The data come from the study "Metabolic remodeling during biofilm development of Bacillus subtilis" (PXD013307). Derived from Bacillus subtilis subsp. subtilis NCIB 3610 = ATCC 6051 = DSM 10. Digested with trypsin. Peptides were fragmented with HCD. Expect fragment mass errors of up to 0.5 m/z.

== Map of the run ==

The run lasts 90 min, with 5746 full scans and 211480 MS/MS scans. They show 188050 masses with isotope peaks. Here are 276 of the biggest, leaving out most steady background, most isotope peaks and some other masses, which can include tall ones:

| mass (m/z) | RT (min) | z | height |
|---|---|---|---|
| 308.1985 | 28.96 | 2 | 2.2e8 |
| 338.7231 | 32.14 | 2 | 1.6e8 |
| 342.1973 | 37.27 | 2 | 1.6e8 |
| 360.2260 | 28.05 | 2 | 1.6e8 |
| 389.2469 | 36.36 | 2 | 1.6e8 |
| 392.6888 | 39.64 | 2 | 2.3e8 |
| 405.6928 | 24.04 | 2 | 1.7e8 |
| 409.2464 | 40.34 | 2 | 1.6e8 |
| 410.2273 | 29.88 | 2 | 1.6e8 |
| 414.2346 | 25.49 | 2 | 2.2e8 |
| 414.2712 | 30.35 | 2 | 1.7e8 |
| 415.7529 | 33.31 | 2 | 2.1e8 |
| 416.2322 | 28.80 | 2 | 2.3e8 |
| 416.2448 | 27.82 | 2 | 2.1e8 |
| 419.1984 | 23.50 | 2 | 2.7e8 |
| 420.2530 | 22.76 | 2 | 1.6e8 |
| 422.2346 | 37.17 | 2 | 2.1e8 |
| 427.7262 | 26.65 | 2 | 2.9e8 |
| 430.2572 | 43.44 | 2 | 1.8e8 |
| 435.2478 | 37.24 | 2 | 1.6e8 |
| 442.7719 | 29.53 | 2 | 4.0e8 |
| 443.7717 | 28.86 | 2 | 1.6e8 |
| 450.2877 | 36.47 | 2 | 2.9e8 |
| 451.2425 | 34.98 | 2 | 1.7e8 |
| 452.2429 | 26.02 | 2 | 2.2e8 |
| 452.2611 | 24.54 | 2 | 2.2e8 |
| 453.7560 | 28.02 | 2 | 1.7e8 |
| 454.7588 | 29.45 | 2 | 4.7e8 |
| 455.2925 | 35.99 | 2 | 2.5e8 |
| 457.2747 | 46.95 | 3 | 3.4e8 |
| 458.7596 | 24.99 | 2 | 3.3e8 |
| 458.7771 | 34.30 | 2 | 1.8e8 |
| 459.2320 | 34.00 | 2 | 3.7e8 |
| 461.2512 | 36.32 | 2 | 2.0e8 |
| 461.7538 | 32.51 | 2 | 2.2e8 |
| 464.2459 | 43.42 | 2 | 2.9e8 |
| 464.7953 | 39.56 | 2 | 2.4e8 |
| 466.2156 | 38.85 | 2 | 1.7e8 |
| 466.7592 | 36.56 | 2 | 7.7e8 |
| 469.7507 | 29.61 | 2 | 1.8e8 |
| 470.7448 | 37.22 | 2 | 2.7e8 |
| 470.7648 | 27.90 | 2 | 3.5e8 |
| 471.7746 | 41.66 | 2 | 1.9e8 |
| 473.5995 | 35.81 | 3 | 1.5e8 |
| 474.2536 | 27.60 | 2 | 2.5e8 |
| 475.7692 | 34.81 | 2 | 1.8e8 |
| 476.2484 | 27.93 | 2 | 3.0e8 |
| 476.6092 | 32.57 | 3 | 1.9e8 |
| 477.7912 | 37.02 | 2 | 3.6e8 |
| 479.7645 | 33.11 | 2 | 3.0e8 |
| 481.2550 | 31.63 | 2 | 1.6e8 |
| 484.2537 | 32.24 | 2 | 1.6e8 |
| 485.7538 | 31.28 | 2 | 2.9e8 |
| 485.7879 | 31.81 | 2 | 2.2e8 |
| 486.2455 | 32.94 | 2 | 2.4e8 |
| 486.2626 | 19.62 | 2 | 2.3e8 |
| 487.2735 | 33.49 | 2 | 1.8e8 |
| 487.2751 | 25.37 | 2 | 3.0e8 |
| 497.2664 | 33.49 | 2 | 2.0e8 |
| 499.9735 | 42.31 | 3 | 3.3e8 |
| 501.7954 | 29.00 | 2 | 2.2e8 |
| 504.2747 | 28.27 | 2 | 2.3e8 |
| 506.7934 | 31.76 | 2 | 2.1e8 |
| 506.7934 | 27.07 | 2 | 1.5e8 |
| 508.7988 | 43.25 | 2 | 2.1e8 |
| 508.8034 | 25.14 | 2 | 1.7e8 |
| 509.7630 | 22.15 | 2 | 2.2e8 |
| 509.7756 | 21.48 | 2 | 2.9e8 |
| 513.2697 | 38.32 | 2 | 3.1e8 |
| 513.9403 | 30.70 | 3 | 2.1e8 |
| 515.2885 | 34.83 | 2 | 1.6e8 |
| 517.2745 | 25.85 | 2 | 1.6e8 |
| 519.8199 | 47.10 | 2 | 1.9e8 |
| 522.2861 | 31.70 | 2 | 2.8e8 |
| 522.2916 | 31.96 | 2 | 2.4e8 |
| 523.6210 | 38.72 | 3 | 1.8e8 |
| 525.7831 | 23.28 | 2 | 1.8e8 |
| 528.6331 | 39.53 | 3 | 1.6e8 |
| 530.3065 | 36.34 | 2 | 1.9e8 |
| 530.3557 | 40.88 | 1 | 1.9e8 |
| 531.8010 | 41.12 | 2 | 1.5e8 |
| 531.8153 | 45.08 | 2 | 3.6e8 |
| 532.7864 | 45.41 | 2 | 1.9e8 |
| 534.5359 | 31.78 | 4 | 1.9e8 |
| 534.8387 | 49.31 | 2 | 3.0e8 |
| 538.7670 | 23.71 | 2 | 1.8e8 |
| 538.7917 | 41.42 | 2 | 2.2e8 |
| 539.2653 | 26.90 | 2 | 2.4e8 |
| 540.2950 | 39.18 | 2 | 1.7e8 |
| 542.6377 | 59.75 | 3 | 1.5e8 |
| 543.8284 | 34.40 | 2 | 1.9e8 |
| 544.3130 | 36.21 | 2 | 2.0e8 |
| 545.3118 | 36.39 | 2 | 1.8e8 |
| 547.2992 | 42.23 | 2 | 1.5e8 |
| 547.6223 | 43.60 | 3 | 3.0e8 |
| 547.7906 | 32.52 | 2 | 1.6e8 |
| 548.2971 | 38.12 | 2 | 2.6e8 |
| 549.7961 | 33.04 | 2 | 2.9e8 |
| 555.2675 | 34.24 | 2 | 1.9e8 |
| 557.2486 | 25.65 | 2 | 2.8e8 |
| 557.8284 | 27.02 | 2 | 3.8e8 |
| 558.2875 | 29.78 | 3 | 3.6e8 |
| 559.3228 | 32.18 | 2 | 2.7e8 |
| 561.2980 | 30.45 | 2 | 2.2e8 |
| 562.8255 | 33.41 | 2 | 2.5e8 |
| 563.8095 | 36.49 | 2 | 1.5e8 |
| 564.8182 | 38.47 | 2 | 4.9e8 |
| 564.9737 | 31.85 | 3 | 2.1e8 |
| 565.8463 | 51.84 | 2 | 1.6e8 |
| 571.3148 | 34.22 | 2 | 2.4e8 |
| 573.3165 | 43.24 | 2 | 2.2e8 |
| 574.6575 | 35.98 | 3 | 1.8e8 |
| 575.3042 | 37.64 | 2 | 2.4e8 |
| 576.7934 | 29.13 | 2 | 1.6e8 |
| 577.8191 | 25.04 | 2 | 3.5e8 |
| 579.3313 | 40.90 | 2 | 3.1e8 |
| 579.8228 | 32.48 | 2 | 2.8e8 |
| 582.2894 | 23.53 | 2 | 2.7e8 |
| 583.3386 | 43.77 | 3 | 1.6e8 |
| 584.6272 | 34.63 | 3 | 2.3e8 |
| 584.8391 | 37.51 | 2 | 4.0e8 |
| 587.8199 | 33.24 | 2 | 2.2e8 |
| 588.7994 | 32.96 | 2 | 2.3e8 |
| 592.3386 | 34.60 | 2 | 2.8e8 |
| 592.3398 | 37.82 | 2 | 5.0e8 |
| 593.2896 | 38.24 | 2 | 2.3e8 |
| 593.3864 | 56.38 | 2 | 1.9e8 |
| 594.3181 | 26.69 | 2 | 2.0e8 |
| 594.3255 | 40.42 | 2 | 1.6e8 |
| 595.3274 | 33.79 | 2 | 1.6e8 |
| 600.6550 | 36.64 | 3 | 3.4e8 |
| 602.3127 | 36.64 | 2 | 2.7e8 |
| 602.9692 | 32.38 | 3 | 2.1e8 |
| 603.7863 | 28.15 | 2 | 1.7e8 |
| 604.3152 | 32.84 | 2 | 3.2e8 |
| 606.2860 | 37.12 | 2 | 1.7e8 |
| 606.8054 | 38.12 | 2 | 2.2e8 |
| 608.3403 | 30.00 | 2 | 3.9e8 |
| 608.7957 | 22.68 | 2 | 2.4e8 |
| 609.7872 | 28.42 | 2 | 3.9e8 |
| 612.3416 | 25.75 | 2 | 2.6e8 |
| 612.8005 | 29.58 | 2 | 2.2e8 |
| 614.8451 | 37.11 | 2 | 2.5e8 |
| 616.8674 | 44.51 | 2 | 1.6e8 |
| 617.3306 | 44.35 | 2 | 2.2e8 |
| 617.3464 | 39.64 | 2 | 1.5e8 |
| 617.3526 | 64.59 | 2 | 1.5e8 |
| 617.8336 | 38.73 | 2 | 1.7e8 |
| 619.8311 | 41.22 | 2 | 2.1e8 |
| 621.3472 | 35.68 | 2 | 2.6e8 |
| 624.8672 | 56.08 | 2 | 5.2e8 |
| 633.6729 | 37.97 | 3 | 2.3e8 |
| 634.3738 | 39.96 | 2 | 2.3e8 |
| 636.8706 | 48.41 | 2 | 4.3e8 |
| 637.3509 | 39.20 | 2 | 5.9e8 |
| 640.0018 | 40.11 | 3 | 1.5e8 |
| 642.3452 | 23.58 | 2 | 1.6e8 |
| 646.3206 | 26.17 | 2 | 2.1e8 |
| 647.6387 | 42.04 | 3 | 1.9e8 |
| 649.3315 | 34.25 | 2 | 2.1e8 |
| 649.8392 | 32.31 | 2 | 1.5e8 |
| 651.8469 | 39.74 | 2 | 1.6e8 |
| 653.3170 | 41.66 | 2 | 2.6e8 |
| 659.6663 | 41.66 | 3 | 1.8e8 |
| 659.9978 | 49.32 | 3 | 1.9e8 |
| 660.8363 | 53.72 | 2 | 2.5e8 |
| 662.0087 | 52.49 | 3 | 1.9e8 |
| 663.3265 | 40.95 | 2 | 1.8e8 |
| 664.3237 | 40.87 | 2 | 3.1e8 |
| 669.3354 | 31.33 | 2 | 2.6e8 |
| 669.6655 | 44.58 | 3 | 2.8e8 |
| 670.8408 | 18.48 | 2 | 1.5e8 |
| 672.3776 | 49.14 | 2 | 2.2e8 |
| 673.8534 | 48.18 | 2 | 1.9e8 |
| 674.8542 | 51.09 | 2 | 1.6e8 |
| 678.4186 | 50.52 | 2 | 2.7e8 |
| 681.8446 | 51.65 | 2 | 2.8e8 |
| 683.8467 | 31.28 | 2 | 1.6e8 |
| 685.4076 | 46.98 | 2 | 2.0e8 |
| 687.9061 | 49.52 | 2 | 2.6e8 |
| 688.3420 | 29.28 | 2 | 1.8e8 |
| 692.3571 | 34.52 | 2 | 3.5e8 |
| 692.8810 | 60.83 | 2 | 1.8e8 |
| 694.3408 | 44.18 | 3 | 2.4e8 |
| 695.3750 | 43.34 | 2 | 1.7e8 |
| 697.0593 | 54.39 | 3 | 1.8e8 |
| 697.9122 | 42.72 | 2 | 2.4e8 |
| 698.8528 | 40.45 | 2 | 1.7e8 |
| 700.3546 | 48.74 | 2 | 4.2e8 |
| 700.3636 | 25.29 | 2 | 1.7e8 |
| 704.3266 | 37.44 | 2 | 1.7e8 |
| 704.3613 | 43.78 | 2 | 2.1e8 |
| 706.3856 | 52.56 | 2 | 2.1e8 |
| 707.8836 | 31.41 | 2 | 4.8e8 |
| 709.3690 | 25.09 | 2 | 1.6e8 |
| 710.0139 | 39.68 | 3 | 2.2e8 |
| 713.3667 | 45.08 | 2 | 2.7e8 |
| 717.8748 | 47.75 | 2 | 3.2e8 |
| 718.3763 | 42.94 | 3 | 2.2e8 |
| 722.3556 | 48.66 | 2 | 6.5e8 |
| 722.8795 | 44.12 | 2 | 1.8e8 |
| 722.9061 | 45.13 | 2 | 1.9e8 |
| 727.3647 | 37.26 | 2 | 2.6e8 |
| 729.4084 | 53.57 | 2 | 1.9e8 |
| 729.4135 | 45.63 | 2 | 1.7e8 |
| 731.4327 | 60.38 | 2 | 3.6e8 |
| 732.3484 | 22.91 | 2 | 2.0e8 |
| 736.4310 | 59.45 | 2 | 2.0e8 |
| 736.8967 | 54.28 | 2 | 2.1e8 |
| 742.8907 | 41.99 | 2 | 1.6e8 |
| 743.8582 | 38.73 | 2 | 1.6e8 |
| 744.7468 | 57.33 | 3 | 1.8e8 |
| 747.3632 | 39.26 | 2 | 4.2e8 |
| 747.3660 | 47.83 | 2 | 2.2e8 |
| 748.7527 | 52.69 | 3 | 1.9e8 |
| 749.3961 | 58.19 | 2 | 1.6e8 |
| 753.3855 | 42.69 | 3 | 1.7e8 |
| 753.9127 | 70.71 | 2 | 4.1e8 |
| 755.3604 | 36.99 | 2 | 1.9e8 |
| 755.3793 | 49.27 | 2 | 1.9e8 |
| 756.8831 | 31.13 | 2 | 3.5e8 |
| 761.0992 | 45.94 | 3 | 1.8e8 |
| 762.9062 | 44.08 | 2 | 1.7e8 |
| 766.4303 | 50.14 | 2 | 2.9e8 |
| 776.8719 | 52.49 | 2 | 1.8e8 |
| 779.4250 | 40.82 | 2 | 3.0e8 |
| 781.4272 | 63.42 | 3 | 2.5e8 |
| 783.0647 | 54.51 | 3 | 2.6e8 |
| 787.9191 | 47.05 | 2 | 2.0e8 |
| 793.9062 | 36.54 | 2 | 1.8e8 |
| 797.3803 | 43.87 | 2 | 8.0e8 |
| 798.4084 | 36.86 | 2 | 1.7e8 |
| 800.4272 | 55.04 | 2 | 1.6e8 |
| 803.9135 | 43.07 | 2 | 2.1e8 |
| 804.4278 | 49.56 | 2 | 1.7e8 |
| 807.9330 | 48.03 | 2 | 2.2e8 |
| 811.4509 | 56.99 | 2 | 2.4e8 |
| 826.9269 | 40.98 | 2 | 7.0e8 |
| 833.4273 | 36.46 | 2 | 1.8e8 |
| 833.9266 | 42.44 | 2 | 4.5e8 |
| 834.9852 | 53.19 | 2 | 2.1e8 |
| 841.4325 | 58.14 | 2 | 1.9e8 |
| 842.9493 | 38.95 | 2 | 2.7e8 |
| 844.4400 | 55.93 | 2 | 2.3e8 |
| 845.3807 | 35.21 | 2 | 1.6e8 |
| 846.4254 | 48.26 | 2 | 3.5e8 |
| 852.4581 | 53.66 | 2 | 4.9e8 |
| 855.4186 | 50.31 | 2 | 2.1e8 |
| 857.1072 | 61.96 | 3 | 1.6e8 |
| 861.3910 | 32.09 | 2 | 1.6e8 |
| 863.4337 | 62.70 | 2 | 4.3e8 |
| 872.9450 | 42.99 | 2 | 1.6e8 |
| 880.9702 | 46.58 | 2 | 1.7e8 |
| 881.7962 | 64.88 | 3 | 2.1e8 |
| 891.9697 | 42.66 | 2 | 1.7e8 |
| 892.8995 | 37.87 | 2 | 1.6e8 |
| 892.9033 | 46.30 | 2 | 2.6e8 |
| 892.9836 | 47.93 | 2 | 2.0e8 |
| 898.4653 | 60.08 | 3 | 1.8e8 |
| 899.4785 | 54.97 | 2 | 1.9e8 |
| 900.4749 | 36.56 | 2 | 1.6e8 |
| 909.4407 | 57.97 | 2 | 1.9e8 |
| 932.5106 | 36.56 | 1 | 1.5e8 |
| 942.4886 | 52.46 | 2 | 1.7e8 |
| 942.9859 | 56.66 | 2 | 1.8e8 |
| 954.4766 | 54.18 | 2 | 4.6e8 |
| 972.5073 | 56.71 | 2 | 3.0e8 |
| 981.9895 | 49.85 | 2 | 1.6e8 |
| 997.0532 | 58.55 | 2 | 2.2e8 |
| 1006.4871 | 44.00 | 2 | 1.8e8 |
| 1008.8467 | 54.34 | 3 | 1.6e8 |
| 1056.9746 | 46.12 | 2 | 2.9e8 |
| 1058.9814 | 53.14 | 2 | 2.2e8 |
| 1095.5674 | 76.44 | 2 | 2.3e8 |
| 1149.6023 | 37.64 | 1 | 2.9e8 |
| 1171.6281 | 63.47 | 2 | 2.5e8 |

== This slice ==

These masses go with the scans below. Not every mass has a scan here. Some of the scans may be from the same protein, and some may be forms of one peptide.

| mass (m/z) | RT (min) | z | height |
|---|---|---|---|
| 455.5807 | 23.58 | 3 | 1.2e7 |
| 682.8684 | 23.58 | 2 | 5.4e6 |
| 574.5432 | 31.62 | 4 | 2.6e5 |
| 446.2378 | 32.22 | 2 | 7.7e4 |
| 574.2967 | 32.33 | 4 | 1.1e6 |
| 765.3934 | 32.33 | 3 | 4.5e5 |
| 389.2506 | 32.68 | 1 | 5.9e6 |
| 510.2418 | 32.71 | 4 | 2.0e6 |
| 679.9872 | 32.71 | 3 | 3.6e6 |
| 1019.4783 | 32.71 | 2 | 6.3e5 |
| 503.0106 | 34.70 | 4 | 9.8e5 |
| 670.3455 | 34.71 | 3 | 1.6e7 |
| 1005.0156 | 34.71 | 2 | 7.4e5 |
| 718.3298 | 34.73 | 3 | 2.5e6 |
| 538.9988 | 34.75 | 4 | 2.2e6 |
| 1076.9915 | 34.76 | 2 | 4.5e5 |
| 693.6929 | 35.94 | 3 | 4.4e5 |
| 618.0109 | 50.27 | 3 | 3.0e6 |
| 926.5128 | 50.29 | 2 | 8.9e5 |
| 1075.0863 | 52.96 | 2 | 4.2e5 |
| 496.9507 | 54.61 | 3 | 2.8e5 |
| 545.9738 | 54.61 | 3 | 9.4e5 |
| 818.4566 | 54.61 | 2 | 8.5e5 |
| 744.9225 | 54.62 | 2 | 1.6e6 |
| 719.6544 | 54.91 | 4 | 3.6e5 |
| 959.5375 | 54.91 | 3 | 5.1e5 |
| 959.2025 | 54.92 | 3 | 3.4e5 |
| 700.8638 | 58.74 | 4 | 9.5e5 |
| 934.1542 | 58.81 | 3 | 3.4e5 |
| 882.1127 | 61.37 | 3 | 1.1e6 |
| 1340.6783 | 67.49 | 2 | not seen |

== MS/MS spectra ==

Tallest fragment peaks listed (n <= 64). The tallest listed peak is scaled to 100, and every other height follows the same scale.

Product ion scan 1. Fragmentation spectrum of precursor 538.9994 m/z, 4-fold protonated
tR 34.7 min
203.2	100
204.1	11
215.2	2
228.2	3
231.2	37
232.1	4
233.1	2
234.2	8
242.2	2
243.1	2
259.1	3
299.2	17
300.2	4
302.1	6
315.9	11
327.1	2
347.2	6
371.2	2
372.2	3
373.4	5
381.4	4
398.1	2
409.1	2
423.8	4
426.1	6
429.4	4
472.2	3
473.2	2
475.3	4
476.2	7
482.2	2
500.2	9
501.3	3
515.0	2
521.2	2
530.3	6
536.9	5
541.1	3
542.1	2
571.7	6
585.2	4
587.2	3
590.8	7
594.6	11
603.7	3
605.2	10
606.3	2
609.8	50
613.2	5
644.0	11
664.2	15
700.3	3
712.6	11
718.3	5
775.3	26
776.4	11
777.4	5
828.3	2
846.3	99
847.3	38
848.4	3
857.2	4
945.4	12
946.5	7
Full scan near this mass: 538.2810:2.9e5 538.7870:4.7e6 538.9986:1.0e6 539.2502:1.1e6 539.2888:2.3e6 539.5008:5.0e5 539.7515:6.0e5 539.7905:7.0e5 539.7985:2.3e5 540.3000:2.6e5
Rank 1: YYGGC[+57.0215]EHVDVVEDIARDR (confidence 0.99)
Fragment assignments: a2 299.2, y5++ 315.9, b2 327.1, y4-NH3 500.2, y4-NH3 13C 501.3, y9++ 536.9, y10++ 594.6, y16+++ 609.8, y11++ 644.0, y17+++ 664.2, y12++ 712.6

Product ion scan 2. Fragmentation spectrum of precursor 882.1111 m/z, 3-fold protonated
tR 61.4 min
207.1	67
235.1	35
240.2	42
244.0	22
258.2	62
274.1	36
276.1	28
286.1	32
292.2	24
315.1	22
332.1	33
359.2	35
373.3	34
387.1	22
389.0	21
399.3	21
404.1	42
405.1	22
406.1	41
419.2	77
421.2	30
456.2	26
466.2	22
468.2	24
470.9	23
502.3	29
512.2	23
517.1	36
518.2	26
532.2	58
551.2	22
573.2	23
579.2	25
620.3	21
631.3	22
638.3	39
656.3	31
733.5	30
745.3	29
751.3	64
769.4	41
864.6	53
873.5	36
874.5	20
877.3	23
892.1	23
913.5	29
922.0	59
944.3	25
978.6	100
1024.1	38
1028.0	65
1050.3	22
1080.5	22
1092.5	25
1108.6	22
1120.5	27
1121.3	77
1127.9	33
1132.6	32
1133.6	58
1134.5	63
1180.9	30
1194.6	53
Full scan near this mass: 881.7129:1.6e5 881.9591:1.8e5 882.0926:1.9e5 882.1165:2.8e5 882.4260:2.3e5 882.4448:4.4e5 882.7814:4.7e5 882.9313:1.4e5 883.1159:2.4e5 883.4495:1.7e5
Rank 1: AVSFGEVLQDDFKTYAQNVISNAK (confidence 0.99)
Fragment assignments: b3 258.2, y3-NH3 315.1, y3 332.1, y7++ 373.3, b4-H2O 387.1, y4 419.2, y5 532.2, b6-H2O 573.2, y6 631.3, y7 745.3, b14++ 769.4, y8 873.5, y8 13C 874.5, b9-H2O 913.5, y9 944.3, y18++ 1028.0, y19++ 1092.5, y20++ 1120.5, y21++ 1194.6

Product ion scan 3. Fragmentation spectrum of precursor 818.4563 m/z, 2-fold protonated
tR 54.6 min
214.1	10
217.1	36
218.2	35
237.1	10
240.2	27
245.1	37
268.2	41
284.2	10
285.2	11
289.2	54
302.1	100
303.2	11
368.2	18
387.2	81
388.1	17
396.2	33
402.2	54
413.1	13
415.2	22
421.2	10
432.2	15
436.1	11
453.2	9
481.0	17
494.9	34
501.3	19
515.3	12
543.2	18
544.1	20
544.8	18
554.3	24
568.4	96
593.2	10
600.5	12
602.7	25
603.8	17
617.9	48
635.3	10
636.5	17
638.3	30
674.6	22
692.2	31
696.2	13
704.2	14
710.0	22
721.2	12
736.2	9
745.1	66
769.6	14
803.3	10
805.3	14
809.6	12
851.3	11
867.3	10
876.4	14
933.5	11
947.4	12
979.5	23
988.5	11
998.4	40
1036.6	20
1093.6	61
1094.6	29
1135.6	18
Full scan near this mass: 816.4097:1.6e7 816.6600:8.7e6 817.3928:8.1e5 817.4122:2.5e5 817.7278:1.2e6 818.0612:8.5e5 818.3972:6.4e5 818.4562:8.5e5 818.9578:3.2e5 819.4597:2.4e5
Rank 1: FPGIQGGPLMHVIAAK (confidence 0.99)
Fragment assignments: a2 217.1, y2 218.2, b2 245.1, b3-H2O 284.2, y3 289.2, b3 302.1, a4 387.2, y4 402.2, b4 415.2, y5 501.3, a5 515.3, b5 543.2, b11++ 568.4, b12++ 617.9, y6 638.3, b14++ 710.0, y15++ 745.1, prec-H2O++ 809.6, b9 867.3, y9 979.5, b10 998.4, y10 1036.6, y11 1093.6, y11 13C 1094.6, b11 1135.6

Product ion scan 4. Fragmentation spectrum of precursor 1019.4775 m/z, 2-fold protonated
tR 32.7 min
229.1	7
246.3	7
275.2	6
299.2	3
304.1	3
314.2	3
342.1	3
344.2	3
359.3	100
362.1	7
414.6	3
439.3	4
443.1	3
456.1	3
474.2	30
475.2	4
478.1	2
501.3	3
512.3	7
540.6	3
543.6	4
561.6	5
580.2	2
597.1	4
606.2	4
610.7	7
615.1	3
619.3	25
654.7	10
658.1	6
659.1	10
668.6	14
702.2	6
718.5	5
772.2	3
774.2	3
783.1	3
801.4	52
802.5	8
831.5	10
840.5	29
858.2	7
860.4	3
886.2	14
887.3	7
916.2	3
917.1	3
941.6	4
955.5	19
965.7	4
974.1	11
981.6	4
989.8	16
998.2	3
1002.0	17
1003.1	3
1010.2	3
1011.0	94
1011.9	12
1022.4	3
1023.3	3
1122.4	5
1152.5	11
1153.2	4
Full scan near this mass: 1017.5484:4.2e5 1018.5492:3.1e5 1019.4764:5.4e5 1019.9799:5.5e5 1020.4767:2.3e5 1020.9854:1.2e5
Rank 1: RYYGGC[+57.0215]EHVDVVEDIAR (confidence 0.99)
Fragment assignments: y2-NH3 229.1, y3-NH3 342.1, y3 359.3, y4-H2O 456.1, y4 474.2, y4 13C 475.2, b5-NH3 580.2, b5 597.1, b10++ 619.3, y6 702.2, y7 801.4, y7 13C 802.5, b14++ 840.5, b7 886.2, b7 13C 887.3, b8 1023.3, b9 1122.4, y10 1152.5

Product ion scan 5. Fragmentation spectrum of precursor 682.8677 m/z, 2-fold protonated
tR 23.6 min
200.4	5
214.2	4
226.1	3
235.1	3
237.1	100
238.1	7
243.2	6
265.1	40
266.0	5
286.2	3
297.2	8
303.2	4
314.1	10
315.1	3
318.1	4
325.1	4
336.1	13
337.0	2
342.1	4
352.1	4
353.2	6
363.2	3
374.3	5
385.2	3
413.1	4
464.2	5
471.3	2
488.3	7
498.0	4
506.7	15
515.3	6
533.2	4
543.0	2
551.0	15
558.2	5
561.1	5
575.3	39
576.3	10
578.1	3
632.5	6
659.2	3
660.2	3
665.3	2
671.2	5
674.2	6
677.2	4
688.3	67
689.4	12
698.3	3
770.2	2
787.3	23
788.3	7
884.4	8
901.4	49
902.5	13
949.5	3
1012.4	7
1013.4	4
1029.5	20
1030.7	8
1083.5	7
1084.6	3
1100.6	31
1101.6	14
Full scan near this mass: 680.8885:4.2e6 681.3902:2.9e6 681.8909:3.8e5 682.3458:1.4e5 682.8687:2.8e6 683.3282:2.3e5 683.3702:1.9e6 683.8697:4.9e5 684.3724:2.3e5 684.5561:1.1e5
Rank 1: TYAQNVISNAKR (confidence 0.99)
Fragment assignments: a2 237.1, b2 265.1, y2-NH3 286.2, y2 303.2, b3-H2O 318.1, b3 336.1, y3 374.3, b4 464.2, y4-NH3 471.3, y4 488.3, y9-H2O++ or y9-NH3++ 506.7, y9++ 515.3, y10++ 551.0, y5-NH3 558.2, b5-NH3 561.1, y5 575.3, y5 13C 576.3, b6-H2O 659.2, b6-NH3 660.2, b6 677.2, y6 688.3, y6 13C 689.4, y7 787.3, y7 13C 788.3, y8 901.4, y8 13C 902.5, y9 1029.5, y9 13C 1030.7, y10-NH3 1083.5, y10-NH3 13C 1084.6, y10 1100.6, y10 13C 1101.6

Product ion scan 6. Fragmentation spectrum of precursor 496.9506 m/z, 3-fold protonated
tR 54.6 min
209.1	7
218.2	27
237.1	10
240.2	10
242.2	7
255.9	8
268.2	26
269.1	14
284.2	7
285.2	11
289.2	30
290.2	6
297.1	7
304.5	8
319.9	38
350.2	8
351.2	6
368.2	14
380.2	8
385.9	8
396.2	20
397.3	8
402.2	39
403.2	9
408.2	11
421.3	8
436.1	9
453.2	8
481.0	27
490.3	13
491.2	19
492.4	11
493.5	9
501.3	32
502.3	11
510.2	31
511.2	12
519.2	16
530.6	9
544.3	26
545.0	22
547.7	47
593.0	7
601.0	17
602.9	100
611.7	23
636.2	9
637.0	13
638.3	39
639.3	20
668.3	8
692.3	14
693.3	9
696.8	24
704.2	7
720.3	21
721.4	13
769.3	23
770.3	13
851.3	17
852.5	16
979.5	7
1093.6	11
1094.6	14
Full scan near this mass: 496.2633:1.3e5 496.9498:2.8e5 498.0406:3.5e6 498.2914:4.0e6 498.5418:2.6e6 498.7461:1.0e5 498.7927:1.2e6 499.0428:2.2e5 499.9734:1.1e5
Compared with scan 3, this peptide measures about 147.07 Da lighter. The two peak together, so the shorter may have broken off the longer in the ion source. The peaks in common include that scan's y2, y3, y4, y5, y6, y9 and y11. Shifted by that mass, divided by the ion's charge: that scan's b4 to 268.2 (b3 here), b5 to 396.2 (b4 here), b9 to 720.3 (b8 here), b10 to 851.3 (b9 here), b12++ to 544.3 (b11++ here).
Rank 1: PGIQGGPLMHVIAAK (confidence 0.99)
Fragment assignments: y2 218.2, a3 240.2, b3 268.2, y3 289.2, b7++ 304.5, y6++ 319.9, a4 368.2, b4 396.2, y4 402.2, y4 13C 403.2, y12+++ 408.2, b5-NH3 436.1, b5 453.2, y9++ 490.3, prec-H2O+++ 491.2, y5 501.3, y5 13C 502.3, b6 510.2, b6 13C 511.2, y10++ 519.2, b11++ 544.3, y11++ 547.7, b12++ 601.0, y12++ 611.7, b13++ 636.2, y6 638.3, y6 13C 639.3, y13++ 668.3, y14++ 696.8, b8 720.3, y7 769.3, y7 13C 770.3, b9 851.3, y9 979.5, y11 1093.6

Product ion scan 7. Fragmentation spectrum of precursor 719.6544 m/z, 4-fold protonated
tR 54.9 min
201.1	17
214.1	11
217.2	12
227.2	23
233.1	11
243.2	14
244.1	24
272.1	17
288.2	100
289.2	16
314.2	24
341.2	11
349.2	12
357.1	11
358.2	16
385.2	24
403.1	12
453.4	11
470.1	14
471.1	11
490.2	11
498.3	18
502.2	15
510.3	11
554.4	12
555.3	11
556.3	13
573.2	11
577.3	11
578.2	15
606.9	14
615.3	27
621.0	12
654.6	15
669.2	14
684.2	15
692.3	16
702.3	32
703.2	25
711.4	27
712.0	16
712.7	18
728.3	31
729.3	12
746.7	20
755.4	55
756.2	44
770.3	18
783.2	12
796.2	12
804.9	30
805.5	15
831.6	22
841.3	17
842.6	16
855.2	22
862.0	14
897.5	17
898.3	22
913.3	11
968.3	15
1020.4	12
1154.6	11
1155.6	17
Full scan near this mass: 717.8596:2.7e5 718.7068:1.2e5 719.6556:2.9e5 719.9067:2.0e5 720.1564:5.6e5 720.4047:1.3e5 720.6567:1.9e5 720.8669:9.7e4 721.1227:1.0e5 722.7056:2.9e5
Rank 1: LAEALTKEGIQLVSGGTDNHLILVDLR (confidence 0.99)
Fragment assignments: y2 288.2, b3 314.2, b4 385.2, y3 403.1, b5 498.3, y4 502.2, y5 615.3, y13++ 712.0, y6 728.3, y6 13C 729.3, y14++ 755.4, y15++ 804.9, b11 1154.6

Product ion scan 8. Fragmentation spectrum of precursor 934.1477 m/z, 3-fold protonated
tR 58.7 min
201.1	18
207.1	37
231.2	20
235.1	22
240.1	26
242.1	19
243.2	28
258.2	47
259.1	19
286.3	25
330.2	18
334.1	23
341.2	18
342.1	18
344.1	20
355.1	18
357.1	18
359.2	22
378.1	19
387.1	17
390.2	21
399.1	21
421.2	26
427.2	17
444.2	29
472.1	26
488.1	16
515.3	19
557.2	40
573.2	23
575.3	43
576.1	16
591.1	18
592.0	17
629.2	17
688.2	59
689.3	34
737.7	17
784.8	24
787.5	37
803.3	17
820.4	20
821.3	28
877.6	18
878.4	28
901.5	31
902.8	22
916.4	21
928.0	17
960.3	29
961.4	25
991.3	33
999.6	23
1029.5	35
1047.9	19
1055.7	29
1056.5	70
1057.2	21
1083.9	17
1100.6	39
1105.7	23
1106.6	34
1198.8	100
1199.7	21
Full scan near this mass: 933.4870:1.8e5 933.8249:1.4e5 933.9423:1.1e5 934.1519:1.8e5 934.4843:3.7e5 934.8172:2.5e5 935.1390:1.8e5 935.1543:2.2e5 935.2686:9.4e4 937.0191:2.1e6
Relative to scan 2, the neutral mass is about 156.11 Da heavier. Shared peaks include scan 2's b3. Moved by the same mass: scan 2's y3 to 488.1 (y4 here), y4 to 575.3 (y5 here), y5 to 688.2 (y6 here), y6 to 787.5 (y7 here), y7 to 901.5 (y8 here).
Rank 1: AVSFGEVLQDDFKTYAQNVISNAKR (confidence 0.99)
Fragment assignments: b3-H2O 240.1, b3 258.2, b5-H2O 444.2, y4 488.1, y9++ 515.3, b6-H2O 573.2, y5 575.3, y5 13C 576.1, y6 688.2, y6 13C 689.3, y7 787.5, b8 803.3, y14++ 820.4, y8 901.5, y17++ 999.6, y9 1029.5, y18++ 1056.5, b19++ 1057.2, y10 1100.6, y19++ 1105.7, y21++ 1198.8

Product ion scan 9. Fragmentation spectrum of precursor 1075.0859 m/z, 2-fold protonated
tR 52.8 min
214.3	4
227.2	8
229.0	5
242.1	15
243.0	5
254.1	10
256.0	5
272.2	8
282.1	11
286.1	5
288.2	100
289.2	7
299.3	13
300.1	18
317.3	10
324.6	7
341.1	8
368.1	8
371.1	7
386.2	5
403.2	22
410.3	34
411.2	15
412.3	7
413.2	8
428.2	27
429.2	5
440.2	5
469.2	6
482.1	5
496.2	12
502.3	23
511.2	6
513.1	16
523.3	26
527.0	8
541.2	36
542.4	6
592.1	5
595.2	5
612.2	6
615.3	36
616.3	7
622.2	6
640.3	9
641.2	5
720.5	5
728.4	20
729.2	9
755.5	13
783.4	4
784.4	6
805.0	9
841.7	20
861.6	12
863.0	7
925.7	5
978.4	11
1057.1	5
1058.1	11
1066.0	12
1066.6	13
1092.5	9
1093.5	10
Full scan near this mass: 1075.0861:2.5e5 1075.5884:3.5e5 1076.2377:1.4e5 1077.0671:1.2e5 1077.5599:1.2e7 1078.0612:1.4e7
Against scan 7, this peptide measures about 726.43 Da lighter. The peaks in common include that scan's y2, y3, y4, y5, y6, y14++ and y15++. Moved by the same mass: that scan's b11 to 428.2 (b4 here).
Rank 1: EGIQLVSGGTDNHLILVDLR (confidence 0.99)
Fragment assignments: a3 272.2, b3-H2O 282.1, y2 288.2, b3 300.1, y3-NH3 386.2, y3 403.2, b4-H2O 410.3, b4 428.2, b4 13C 429.2, y4 502.3, b5-H2O 523.3, b5 541.2, y5 615.3, y5 13C 616.3, b6 640.3, y6 728.4, y6 13C 729.2, y14++ 755.5, b8 784.4, y15++ 805.0, y7 841.7, y16++ 861.6, y8 978.4, prec-H2O++ 1066.0, y9 1092.5

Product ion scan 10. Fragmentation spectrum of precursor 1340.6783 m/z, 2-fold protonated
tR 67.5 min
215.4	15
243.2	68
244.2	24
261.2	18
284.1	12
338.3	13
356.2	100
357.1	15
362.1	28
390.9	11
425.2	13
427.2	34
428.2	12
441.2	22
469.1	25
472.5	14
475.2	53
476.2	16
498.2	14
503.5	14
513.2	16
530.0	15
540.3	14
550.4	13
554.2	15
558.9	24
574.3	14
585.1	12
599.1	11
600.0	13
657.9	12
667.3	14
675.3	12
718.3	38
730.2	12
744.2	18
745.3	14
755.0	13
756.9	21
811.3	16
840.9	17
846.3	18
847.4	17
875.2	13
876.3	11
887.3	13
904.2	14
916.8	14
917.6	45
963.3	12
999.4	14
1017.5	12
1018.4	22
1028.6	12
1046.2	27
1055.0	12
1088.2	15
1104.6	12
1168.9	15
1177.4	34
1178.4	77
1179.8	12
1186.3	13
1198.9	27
Rank 1: IELIASEN[+0.9840]FVSEAVMEAQGSVLTNK (confidence 0.55) / IELIASENFVSEAVMEAQGSVLTNK at M+1 (confidence 0.35)
Fragment assignments (best match): b2 243.2, y2 261.2, b3 356.2, b3 13C 357.1, y3 362.1, a4 441.2, b4 469.1, y4 475.2, y4 13C 476.2, b5 540.3, y5 574.3, y7 718.3, y8 846.3, y9 917.6, b9 1018.4, y11 1177.4

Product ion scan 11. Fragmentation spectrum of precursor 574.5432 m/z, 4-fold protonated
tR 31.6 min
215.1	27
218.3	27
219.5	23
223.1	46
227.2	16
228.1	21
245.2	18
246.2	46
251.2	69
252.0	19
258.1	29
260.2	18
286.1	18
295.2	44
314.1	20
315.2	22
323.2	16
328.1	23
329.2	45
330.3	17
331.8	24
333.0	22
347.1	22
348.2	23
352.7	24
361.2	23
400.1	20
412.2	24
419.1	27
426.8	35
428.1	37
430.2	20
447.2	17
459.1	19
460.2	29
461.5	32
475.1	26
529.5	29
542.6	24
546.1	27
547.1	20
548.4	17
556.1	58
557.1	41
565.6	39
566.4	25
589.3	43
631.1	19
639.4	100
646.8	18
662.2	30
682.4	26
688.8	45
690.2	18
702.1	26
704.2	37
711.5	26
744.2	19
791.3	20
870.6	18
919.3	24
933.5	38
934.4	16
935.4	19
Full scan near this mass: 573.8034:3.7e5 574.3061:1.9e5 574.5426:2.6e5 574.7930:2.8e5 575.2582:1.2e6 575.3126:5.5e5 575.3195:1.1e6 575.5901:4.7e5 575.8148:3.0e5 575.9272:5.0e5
Rank 1: HLPAQDEQVFNAIKN[+0.9840]ERER (confidence 0.90) / HLPAQDEQVFNAIKNER[+0.9840]ER (confidence 0.05)
The fragments leave the site open.
Fragment assignments (best match): a2 223.1, b2 251.2, y4++ 295.2, b6++ 331.8, b3 348.2, b4 419.1, y10+++ 426.8, y3 460.2, y9++ 565.6, y4 589.3, y10++ 639.4, b6 662.2, y11++ 688.8, y5 704.2, b7 791.3, b8 919.3

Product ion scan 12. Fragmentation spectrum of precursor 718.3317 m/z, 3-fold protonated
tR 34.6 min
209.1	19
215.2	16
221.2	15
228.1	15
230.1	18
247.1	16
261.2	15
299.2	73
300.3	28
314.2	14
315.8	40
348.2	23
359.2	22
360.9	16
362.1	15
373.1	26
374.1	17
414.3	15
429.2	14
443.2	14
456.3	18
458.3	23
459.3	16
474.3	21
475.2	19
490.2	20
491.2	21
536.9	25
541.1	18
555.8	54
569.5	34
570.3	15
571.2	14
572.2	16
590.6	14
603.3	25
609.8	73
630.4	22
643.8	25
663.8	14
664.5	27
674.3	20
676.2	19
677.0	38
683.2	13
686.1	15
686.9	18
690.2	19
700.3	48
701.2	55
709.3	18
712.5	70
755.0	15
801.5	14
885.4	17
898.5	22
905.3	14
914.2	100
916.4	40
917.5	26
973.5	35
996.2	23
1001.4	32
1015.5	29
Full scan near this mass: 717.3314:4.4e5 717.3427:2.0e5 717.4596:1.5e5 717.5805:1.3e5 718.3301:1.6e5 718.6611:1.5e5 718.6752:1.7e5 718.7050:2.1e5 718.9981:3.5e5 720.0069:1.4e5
Same neutral mass as scan 1, in a different charge state and at about the same time. The peaks in common include scan 1's y5++, y9++, y11++ and y16+++.
Rank 1: YYGGC[+57.0215]EHVDVVEDIARDR (confidence 0.90)
Fragment assignments: a2 299.2, y5++ 315.8, y9++ 536.9, b10++ or y15+++ 590.6, y16+++ 609.8, y5 630.4, y11++ 643.8, y15++ 885.4, y16++ 914.2, y8 973.5

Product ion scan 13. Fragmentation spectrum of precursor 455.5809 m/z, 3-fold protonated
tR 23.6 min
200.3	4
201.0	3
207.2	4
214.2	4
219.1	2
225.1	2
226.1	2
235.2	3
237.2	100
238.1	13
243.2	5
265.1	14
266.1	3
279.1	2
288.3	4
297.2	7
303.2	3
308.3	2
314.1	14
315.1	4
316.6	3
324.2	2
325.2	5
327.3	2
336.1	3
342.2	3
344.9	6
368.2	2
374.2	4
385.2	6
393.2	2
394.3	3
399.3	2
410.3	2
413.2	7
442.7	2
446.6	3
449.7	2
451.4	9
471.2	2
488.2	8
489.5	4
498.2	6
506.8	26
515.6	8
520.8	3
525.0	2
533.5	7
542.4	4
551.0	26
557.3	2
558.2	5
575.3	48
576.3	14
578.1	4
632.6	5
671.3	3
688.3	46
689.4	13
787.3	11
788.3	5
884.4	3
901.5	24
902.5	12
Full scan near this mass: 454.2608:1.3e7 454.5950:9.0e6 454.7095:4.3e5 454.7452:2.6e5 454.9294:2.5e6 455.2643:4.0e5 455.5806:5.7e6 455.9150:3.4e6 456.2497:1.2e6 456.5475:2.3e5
The same neutral mass as scan 5, in a different charge state and at about the same time. Recurring here: scan 5's y2, y3, y4, y5, y6, y7, y8 and y10++.
Rank 1: TYAQNVISNAKR (confidence 0.99)
Fragment assignments: a2 237.2, b2 265.1, y2 303.2, b3 336.1, y3 374.2, y7++ 394.3, y8++ 451.4, y4-NH3 471.2, y4 488.2, y10++ 551.0, y5-H2O 557.3, y5-NH3 558.2, y5 575.3, y5 13C 576.3, b5 578.1, y6 688.3, y6 13C 689.4, y7 787.3, y7 13C 788.3, y8 901.5, y8 13C 902.5

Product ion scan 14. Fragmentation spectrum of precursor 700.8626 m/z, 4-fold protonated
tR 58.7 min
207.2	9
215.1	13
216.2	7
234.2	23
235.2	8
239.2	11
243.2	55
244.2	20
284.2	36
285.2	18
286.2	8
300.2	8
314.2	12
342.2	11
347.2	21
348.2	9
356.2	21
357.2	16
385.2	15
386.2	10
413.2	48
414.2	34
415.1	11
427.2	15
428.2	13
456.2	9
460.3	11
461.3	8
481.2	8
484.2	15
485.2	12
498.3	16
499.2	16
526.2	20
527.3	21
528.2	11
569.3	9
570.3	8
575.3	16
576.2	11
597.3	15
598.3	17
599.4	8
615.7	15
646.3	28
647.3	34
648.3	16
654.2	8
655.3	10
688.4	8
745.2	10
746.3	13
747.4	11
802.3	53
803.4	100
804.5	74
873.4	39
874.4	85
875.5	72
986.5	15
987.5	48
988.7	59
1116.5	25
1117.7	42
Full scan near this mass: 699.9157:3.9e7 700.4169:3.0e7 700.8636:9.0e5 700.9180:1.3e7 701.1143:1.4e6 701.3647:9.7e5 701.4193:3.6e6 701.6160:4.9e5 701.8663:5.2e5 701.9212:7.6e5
Same neutral mass as scan 8, at another charge and at about the same time. The peaks in common include scan 8's b8, y5 and y6.
Rank 1: AVSFGEVLQDDFKTYAQNVISNAKR (confidence 0.60)
Fragment assignments: y3-H2O 356.2, y5 575.3, b12++ 655.3, y6 688.4, b8 803.4

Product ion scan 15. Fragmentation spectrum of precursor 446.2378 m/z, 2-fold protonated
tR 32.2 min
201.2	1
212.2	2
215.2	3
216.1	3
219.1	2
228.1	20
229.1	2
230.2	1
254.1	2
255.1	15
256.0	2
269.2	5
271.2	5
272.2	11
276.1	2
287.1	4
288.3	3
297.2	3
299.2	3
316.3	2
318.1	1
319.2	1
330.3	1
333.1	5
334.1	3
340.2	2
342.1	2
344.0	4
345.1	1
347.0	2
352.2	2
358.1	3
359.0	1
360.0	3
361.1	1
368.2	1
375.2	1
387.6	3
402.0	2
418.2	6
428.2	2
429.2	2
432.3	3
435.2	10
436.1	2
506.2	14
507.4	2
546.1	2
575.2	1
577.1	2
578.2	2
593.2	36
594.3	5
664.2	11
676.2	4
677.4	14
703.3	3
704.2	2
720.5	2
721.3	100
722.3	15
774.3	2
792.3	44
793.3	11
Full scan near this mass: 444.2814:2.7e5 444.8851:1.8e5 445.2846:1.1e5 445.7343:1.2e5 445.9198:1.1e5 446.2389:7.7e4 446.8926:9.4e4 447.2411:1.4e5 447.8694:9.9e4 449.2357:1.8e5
Rank 1: VAGASAYPR (confidence 0.99)
Fragment assignments: b3 228.1, y2-NH3 255.1, y2 272.2, b4 299.2, y3-NH3 418.2, y3 435.2, y3 13C 436.1, y4 506.2, y4 13C 507.4, y5 593.2, y5 13C 594.3, y6 664.2, y7-H2O 703.3, y7 721.3, y7 13C 722.3, y8 792.3, y8 13C 793.3

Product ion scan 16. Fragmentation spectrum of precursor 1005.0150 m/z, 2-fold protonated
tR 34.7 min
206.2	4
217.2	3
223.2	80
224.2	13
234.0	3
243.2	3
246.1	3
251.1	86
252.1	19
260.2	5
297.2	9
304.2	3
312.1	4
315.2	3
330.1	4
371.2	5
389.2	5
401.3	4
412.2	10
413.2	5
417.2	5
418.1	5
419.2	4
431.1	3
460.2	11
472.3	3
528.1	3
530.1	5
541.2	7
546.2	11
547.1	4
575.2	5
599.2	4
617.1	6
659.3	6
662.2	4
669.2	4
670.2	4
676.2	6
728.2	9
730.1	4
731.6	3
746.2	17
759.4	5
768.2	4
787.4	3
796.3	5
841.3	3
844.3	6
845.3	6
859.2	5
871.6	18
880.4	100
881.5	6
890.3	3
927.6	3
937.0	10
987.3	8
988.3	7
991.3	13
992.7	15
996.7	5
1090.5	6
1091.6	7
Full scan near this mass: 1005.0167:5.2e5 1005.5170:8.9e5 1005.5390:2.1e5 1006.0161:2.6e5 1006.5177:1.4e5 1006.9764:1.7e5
Rank 1: HLPAQDEQVFNAIKNER (confidence 0.99)
Fragment assignments: a2 223.2, b2 251.1, y2 304.2, b3-H2O 330.1, b8++ 460.2, b5-NH3 530.1, y4 546.2, y5 659.3, b6 662.2, y7 844.3, y15++ 880.4, y8 991.3, y9 1090.5

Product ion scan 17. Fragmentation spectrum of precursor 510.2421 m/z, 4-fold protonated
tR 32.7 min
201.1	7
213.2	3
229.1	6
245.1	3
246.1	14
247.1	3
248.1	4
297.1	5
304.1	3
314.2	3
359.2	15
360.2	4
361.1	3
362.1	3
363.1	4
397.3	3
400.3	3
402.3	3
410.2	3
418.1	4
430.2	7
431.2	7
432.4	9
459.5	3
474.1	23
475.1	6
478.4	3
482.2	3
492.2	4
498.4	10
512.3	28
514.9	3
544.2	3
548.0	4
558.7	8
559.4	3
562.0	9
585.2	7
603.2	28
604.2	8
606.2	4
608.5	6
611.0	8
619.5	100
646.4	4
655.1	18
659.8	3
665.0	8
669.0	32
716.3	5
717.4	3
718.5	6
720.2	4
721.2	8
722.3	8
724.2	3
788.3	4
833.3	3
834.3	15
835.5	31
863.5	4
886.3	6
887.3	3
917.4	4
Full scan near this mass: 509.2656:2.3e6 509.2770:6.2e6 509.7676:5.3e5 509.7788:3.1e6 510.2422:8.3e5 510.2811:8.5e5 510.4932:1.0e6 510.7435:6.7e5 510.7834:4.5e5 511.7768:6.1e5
The same neutral mass as scan 4, in a different charge state and at about the same time. The peaks in common include scan 4's b7, b10++, y3 and y4.
Rank 1: RYYGGC[+57.0215]EHVDVVEDIAR (confidence 0.99)
Fragment assignments: y2 246.1, y3 359.2, y3 13C 360.2, y4 474.1, y4 13C 475.1, b8++ 512.3, b9++ 562.0, y5-H2O 585.2, y5 603.2, y5 13C 604.2, b10++ 619.5, b11++ 669.0, b7 886.3, b7 13C 887.3

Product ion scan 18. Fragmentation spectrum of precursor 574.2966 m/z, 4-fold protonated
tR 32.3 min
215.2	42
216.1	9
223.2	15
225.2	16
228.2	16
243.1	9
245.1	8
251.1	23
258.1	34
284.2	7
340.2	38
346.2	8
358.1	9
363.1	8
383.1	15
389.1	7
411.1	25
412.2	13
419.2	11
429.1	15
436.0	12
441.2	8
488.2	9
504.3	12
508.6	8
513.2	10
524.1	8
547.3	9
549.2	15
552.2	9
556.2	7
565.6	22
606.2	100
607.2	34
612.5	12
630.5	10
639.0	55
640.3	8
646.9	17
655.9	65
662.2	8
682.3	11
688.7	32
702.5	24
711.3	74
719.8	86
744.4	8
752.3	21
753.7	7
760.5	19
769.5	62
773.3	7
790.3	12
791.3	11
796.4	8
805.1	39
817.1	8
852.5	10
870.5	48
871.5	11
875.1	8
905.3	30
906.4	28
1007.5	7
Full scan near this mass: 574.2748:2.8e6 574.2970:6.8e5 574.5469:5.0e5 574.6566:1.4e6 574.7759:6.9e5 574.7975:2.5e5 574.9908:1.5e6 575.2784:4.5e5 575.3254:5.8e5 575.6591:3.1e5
Against scan 11, this peptide measures about 0.99 Da lighter. Recurring here: that scan's b2, b4, b6, y9++, y10++ and y11++.
Rank 1: HLPAQDEQVFNAIKNERER (confidence 0.99)
Fragment assignments: a2 223.2, b2 251.1, b4 419.2, y8++ 508.6, b5 547.3, y9-H2O++ 556.2, y9++ 565.6, b16+++ 612.5, y10++ 639.0, b11++ 640.3, b6 662.2, y17+++ 682.3, y11++ 688.7, y18+++ 719.8, y12++ 752.3, b7-H2O 773.3, b14++ 796.4, y13++ 817.1

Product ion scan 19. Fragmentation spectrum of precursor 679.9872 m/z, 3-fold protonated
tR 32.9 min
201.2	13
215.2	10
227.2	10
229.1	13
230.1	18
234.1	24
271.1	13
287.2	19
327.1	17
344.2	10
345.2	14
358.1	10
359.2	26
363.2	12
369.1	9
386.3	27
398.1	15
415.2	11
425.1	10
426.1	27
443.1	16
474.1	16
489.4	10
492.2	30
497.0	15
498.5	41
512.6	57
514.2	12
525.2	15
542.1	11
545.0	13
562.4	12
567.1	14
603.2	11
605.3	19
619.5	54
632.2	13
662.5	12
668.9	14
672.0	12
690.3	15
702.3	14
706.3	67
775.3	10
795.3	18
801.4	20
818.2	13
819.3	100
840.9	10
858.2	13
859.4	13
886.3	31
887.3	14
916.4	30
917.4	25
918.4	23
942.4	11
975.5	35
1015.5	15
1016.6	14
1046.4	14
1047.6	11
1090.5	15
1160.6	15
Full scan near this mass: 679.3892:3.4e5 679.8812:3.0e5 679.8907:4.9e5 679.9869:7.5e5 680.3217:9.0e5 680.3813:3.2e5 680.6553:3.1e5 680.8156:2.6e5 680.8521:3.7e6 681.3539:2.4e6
The same neutral mass as scan 17, in a different charge state and at about the same time. Recurring here: that scan's b7, b8++, b10++, b11++, y3, y4 and y5.
Rank 1: RYYGGC[+57.0215]EHVDVVEDIAR (confidence 0.99)
Fragment assignments: y2-NH3 229.1, y3 359.2, y4 474.1, b8++ 512.6, y5 603.2, b10++ 619.5, b11++ 668.9, y6 702.3, y7 801.4, b7 886.3, b7 13C 887.3, y8 916.4, y9 1015.5

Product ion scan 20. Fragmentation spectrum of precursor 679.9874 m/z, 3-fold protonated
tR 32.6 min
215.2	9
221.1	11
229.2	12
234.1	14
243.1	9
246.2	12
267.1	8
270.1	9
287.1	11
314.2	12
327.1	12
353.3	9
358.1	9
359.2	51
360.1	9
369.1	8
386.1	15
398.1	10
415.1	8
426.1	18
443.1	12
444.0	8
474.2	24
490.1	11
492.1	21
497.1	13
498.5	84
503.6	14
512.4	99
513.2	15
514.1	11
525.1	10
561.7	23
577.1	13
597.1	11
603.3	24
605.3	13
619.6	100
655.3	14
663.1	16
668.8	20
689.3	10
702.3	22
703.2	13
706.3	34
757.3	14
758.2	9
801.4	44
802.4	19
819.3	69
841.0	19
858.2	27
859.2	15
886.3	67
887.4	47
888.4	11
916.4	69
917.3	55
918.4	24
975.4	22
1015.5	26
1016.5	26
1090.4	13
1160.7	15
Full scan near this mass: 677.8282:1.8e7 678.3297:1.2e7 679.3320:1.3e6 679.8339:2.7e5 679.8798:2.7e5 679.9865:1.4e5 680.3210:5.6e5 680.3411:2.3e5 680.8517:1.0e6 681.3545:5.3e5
The same neutral mass as scan 4, in a different charge state and at about the same time. Shared peaks include scan 4's b7, b10++, y3, y4, y6 and y7.
Rank 1: RYYGGC[+57.0215]EHVDVVEDIAR (confidence 0.99)
Fragment assignments: y2 246.2, y3 359.2, y3 13C 360.1, y4 474.2, b8++ 512.4, b9++ 561.7, y10++ 577.1, y5 603.3, b10++ 619.6, b11++ 668.8, y6 702.3, y6 13C 703.2, b6 757.3, b6 13C 758.2, y7 801.4, y7 13C 802.4, b7 886.3, b7 13C 887.4, y8 916.4, y9 1015.5

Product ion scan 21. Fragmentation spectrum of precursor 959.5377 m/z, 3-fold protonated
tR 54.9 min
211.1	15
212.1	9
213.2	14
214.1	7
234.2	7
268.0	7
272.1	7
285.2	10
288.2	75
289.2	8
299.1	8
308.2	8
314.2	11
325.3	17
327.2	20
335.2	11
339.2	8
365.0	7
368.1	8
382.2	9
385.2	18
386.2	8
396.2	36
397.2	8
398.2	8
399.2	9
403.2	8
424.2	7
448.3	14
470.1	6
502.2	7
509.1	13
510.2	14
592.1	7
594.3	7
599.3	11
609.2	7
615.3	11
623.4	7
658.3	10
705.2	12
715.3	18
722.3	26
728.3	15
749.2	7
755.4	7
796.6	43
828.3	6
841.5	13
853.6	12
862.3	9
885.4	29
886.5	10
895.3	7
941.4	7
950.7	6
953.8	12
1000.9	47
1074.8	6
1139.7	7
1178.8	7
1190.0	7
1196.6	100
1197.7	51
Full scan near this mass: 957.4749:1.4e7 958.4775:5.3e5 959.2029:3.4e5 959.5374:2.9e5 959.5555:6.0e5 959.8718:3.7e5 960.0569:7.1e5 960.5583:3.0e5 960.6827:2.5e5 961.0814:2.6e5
Rank 1: LAEALTKEGIQLVSGGTDNHLILVDLR at M+1 (confidence 0.85)
Fragment assignments: y2 288.2, y5++ 308.2, b3 314.2, b4 385.2, y3 403.2, y4 502.2, b6 599.3, y5 615.3, y14++ 755.4, y7 841.5, b23-H2O++ 1178.8

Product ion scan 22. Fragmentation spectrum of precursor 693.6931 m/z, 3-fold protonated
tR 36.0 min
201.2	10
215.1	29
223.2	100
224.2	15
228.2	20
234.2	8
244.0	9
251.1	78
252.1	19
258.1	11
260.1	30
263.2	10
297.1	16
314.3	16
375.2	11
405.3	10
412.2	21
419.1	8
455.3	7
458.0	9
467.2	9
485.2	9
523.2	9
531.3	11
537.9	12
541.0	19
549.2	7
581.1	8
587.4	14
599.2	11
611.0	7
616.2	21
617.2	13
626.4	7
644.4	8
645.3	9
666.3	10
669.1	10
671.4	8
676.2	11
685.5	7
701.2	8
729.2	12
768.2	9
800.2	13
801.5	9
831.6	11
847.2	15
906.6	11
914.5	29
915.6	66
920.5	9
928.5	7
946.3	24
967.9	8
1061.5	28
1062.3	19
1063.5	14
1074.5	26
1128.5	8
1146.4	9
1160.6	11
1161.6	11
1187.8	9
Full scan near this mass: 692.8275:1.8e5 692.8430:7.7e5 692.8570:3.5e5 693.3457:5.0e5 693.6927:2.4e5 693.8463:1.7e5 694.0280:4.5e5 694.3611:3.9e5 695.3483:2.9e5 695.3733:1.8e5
Relative to scan 16, the neutral mass is about 70.04 Da heavier. Shared peaks include that scan's b2. Shifted by that mass: that scan's y4 to 616.2, y5 to 729.2, y7 to 914.5, y8 to 1061.5, y9 to 1160.6.
Rank 1: HLPAQDEQVFNAIK[+70.0419]NER (confidence 0.55)
Fragment assignments: a2 223.2, b2 251.1, b4 419.1, y8++ 531.3, y9++ 581.1, y4-NH3 599.2, y4 616.2, b6-NH3 or y10++ 645.3, b12++ 676.2, y5 729.2, y6 800.2, b14++ 831.6, y7 914.5, y8 1061.5, y9 1160.6

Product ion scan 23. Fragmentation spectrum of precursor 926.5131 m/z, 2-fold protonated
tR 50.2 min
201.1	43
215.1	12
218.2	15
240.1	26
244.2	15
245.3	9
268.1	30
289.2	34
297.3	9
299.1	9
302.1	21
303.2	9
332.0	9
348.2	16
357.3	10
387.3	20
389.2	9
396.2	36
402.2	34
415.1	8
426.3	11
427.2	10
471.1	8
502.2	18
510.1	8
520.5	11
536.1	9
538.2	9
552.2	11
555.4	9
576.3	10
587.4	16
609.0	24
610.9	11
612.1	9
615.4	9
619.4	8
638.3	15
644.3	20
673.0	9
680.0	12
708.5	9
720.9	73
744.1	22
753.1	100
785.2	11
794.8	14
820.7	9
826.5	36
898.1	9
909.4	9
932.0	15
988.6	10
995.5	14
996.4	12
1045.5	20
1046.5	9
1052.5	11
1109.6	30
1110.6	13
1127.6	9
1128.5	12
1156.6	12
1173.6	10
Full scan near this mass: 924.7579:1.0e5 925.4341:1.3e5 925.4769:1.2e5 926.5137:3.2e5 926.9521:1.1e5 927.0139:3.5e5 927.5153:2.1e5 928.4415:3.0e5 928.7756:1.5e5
Compared with scan 3, the neutral mass is about 216.11 Da heavier. The peaks in common include that scan's y2, y3, y4 and y6.
Rank 1: SIFPGIQGGPLM[+15.9949]HVIAAK (confidence 0.99)
Fragment assignments: b2 201.1, y2 218.2, y3 289.2, b3 348.2, y4 402.2, b5 502.2, y11++ 555.4, a6 587.4, b6 615.4, y12++ 619.4, y6 638.3, y15++ 753.1, y16++ 826.5, y9 995.5, y10 1052.5, y11 1109.6, y11 13C 1110.6

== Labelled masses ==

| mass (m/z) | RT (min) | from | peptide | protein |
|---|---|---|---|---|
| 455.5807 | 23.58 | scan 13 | TYAQNVISNAKR | glyA |
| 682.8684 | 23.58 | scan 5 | TYAQNVISNAKR | glyA |
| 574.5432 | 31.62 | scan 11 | HLPAQDEQVFNAIKN[+0.9840]ERER (site uncertain) | glyA |
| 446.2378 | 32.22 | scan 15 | VAGASAYPR | glyA |
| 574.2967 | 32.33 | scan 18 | HLPAQDEQVFNAIKNERER | glyA |
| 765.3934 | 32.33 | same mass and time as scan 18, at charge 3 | HLPAQDEQVFNAIKNERER | glyA |
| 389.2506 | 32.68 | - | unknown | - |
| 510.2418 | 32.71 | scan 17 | RYYGGC[+57.0215]EHVDVVEDIAR | glyA |
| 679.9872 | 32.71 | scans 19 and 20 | RYYGGC[+57.0215]EHVDVVEDIAR | glyA |
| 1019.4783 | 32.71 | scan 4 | RYYGGC[+57.0215]EHVDVVEDIAR | glyA |
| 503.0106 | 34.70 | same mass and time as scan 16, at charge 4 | HLPAQDEQVFNAIKNER | glyA |
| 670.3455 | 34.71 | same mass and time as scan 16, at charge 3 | HLPAQDEQVFNAIKNER | glyA |
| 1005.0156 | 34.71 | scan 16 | HLPAQDEQVFNAIKNER | glyA |
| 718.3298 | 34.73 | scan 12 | YYGGC[+57.0215]EHVDVVEDIARDR | glyA |
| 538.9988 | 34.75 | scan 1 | YYGGC[+57.0215]EHVDVVEDIARDR | glyA |
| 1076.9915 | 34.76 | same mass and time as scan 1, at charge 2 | YYGGC[+57.0215]EHVDVVEDIARDR | glyA |
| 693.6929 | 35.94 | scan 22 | HLPAQDEQVFNAIK[+70.0419]NER (uncertain) | glyA, if the peptide is right |
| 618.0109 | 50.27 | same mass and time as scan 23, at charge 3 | SIFPGIQGGPLM[+15.9949]HVIAAK | glyA |
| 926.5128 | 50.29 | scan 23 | SIFPGIQGGPLM[+15.9949]HVIAAK | glyA |
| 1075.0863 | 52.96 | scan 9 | EGIQLVSGGTDNHLILVDLR | glyA |
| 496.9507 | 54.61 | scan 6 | PGIQGGPLMHVIAAK | glyA |
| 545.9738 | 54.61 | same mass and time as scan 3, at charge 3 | FPGIQGGPLMHVIAAK | glyA |
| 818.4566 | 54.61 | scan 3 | FPGIQGGPLMHVIAAK | glyA |
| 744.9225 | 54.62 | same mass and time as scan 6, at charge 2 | PGIQGGPLMHVIAAK | glyA |
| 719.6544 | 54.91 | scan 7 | LAEALTKEGIQLVSGGTDNHLILVDLR | glyA |
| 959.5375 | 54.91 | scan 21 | LAEALTKEGIQLVSGGTDNHLILVDLR at M+1 | glyA |
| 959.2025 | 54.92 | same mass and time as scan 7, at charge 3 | LAEALTKEGIQLVSGGTDNHLILVDLR | glyA |
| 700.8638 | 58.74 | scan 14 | AVSFGEVLQDDFKTYAQNVISNAKR (uncertain) | glyA, if the peptide is right |
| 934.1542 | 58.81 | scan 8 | AVSFGEVLQDDFKTYAQNVISNAKR | glyA |
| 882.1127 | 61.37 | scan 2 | AVSFGEVLQDDFKTYAQNVISNAK | glyA |
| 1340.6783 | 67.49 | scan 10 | IELIASEN[+0.9840]FVSEAVMEAQGSVLTNK (modification uncertain) | glyA |

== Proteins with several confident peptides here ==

- Scans 1, 2, 3, 4, 5, 6, 7, 8, 9, 10, 11, 12, 13, 15, 16, 17, 18, 19, 20, 21 and 23: 14 peptides of Serine hydroxymethyltransferase (glyA, P39148). These scans cover residues 3-21, 26-50, 59-77, 168-176 and 249-318 of its 415 residues. Scans 14 and 22 may belong here too.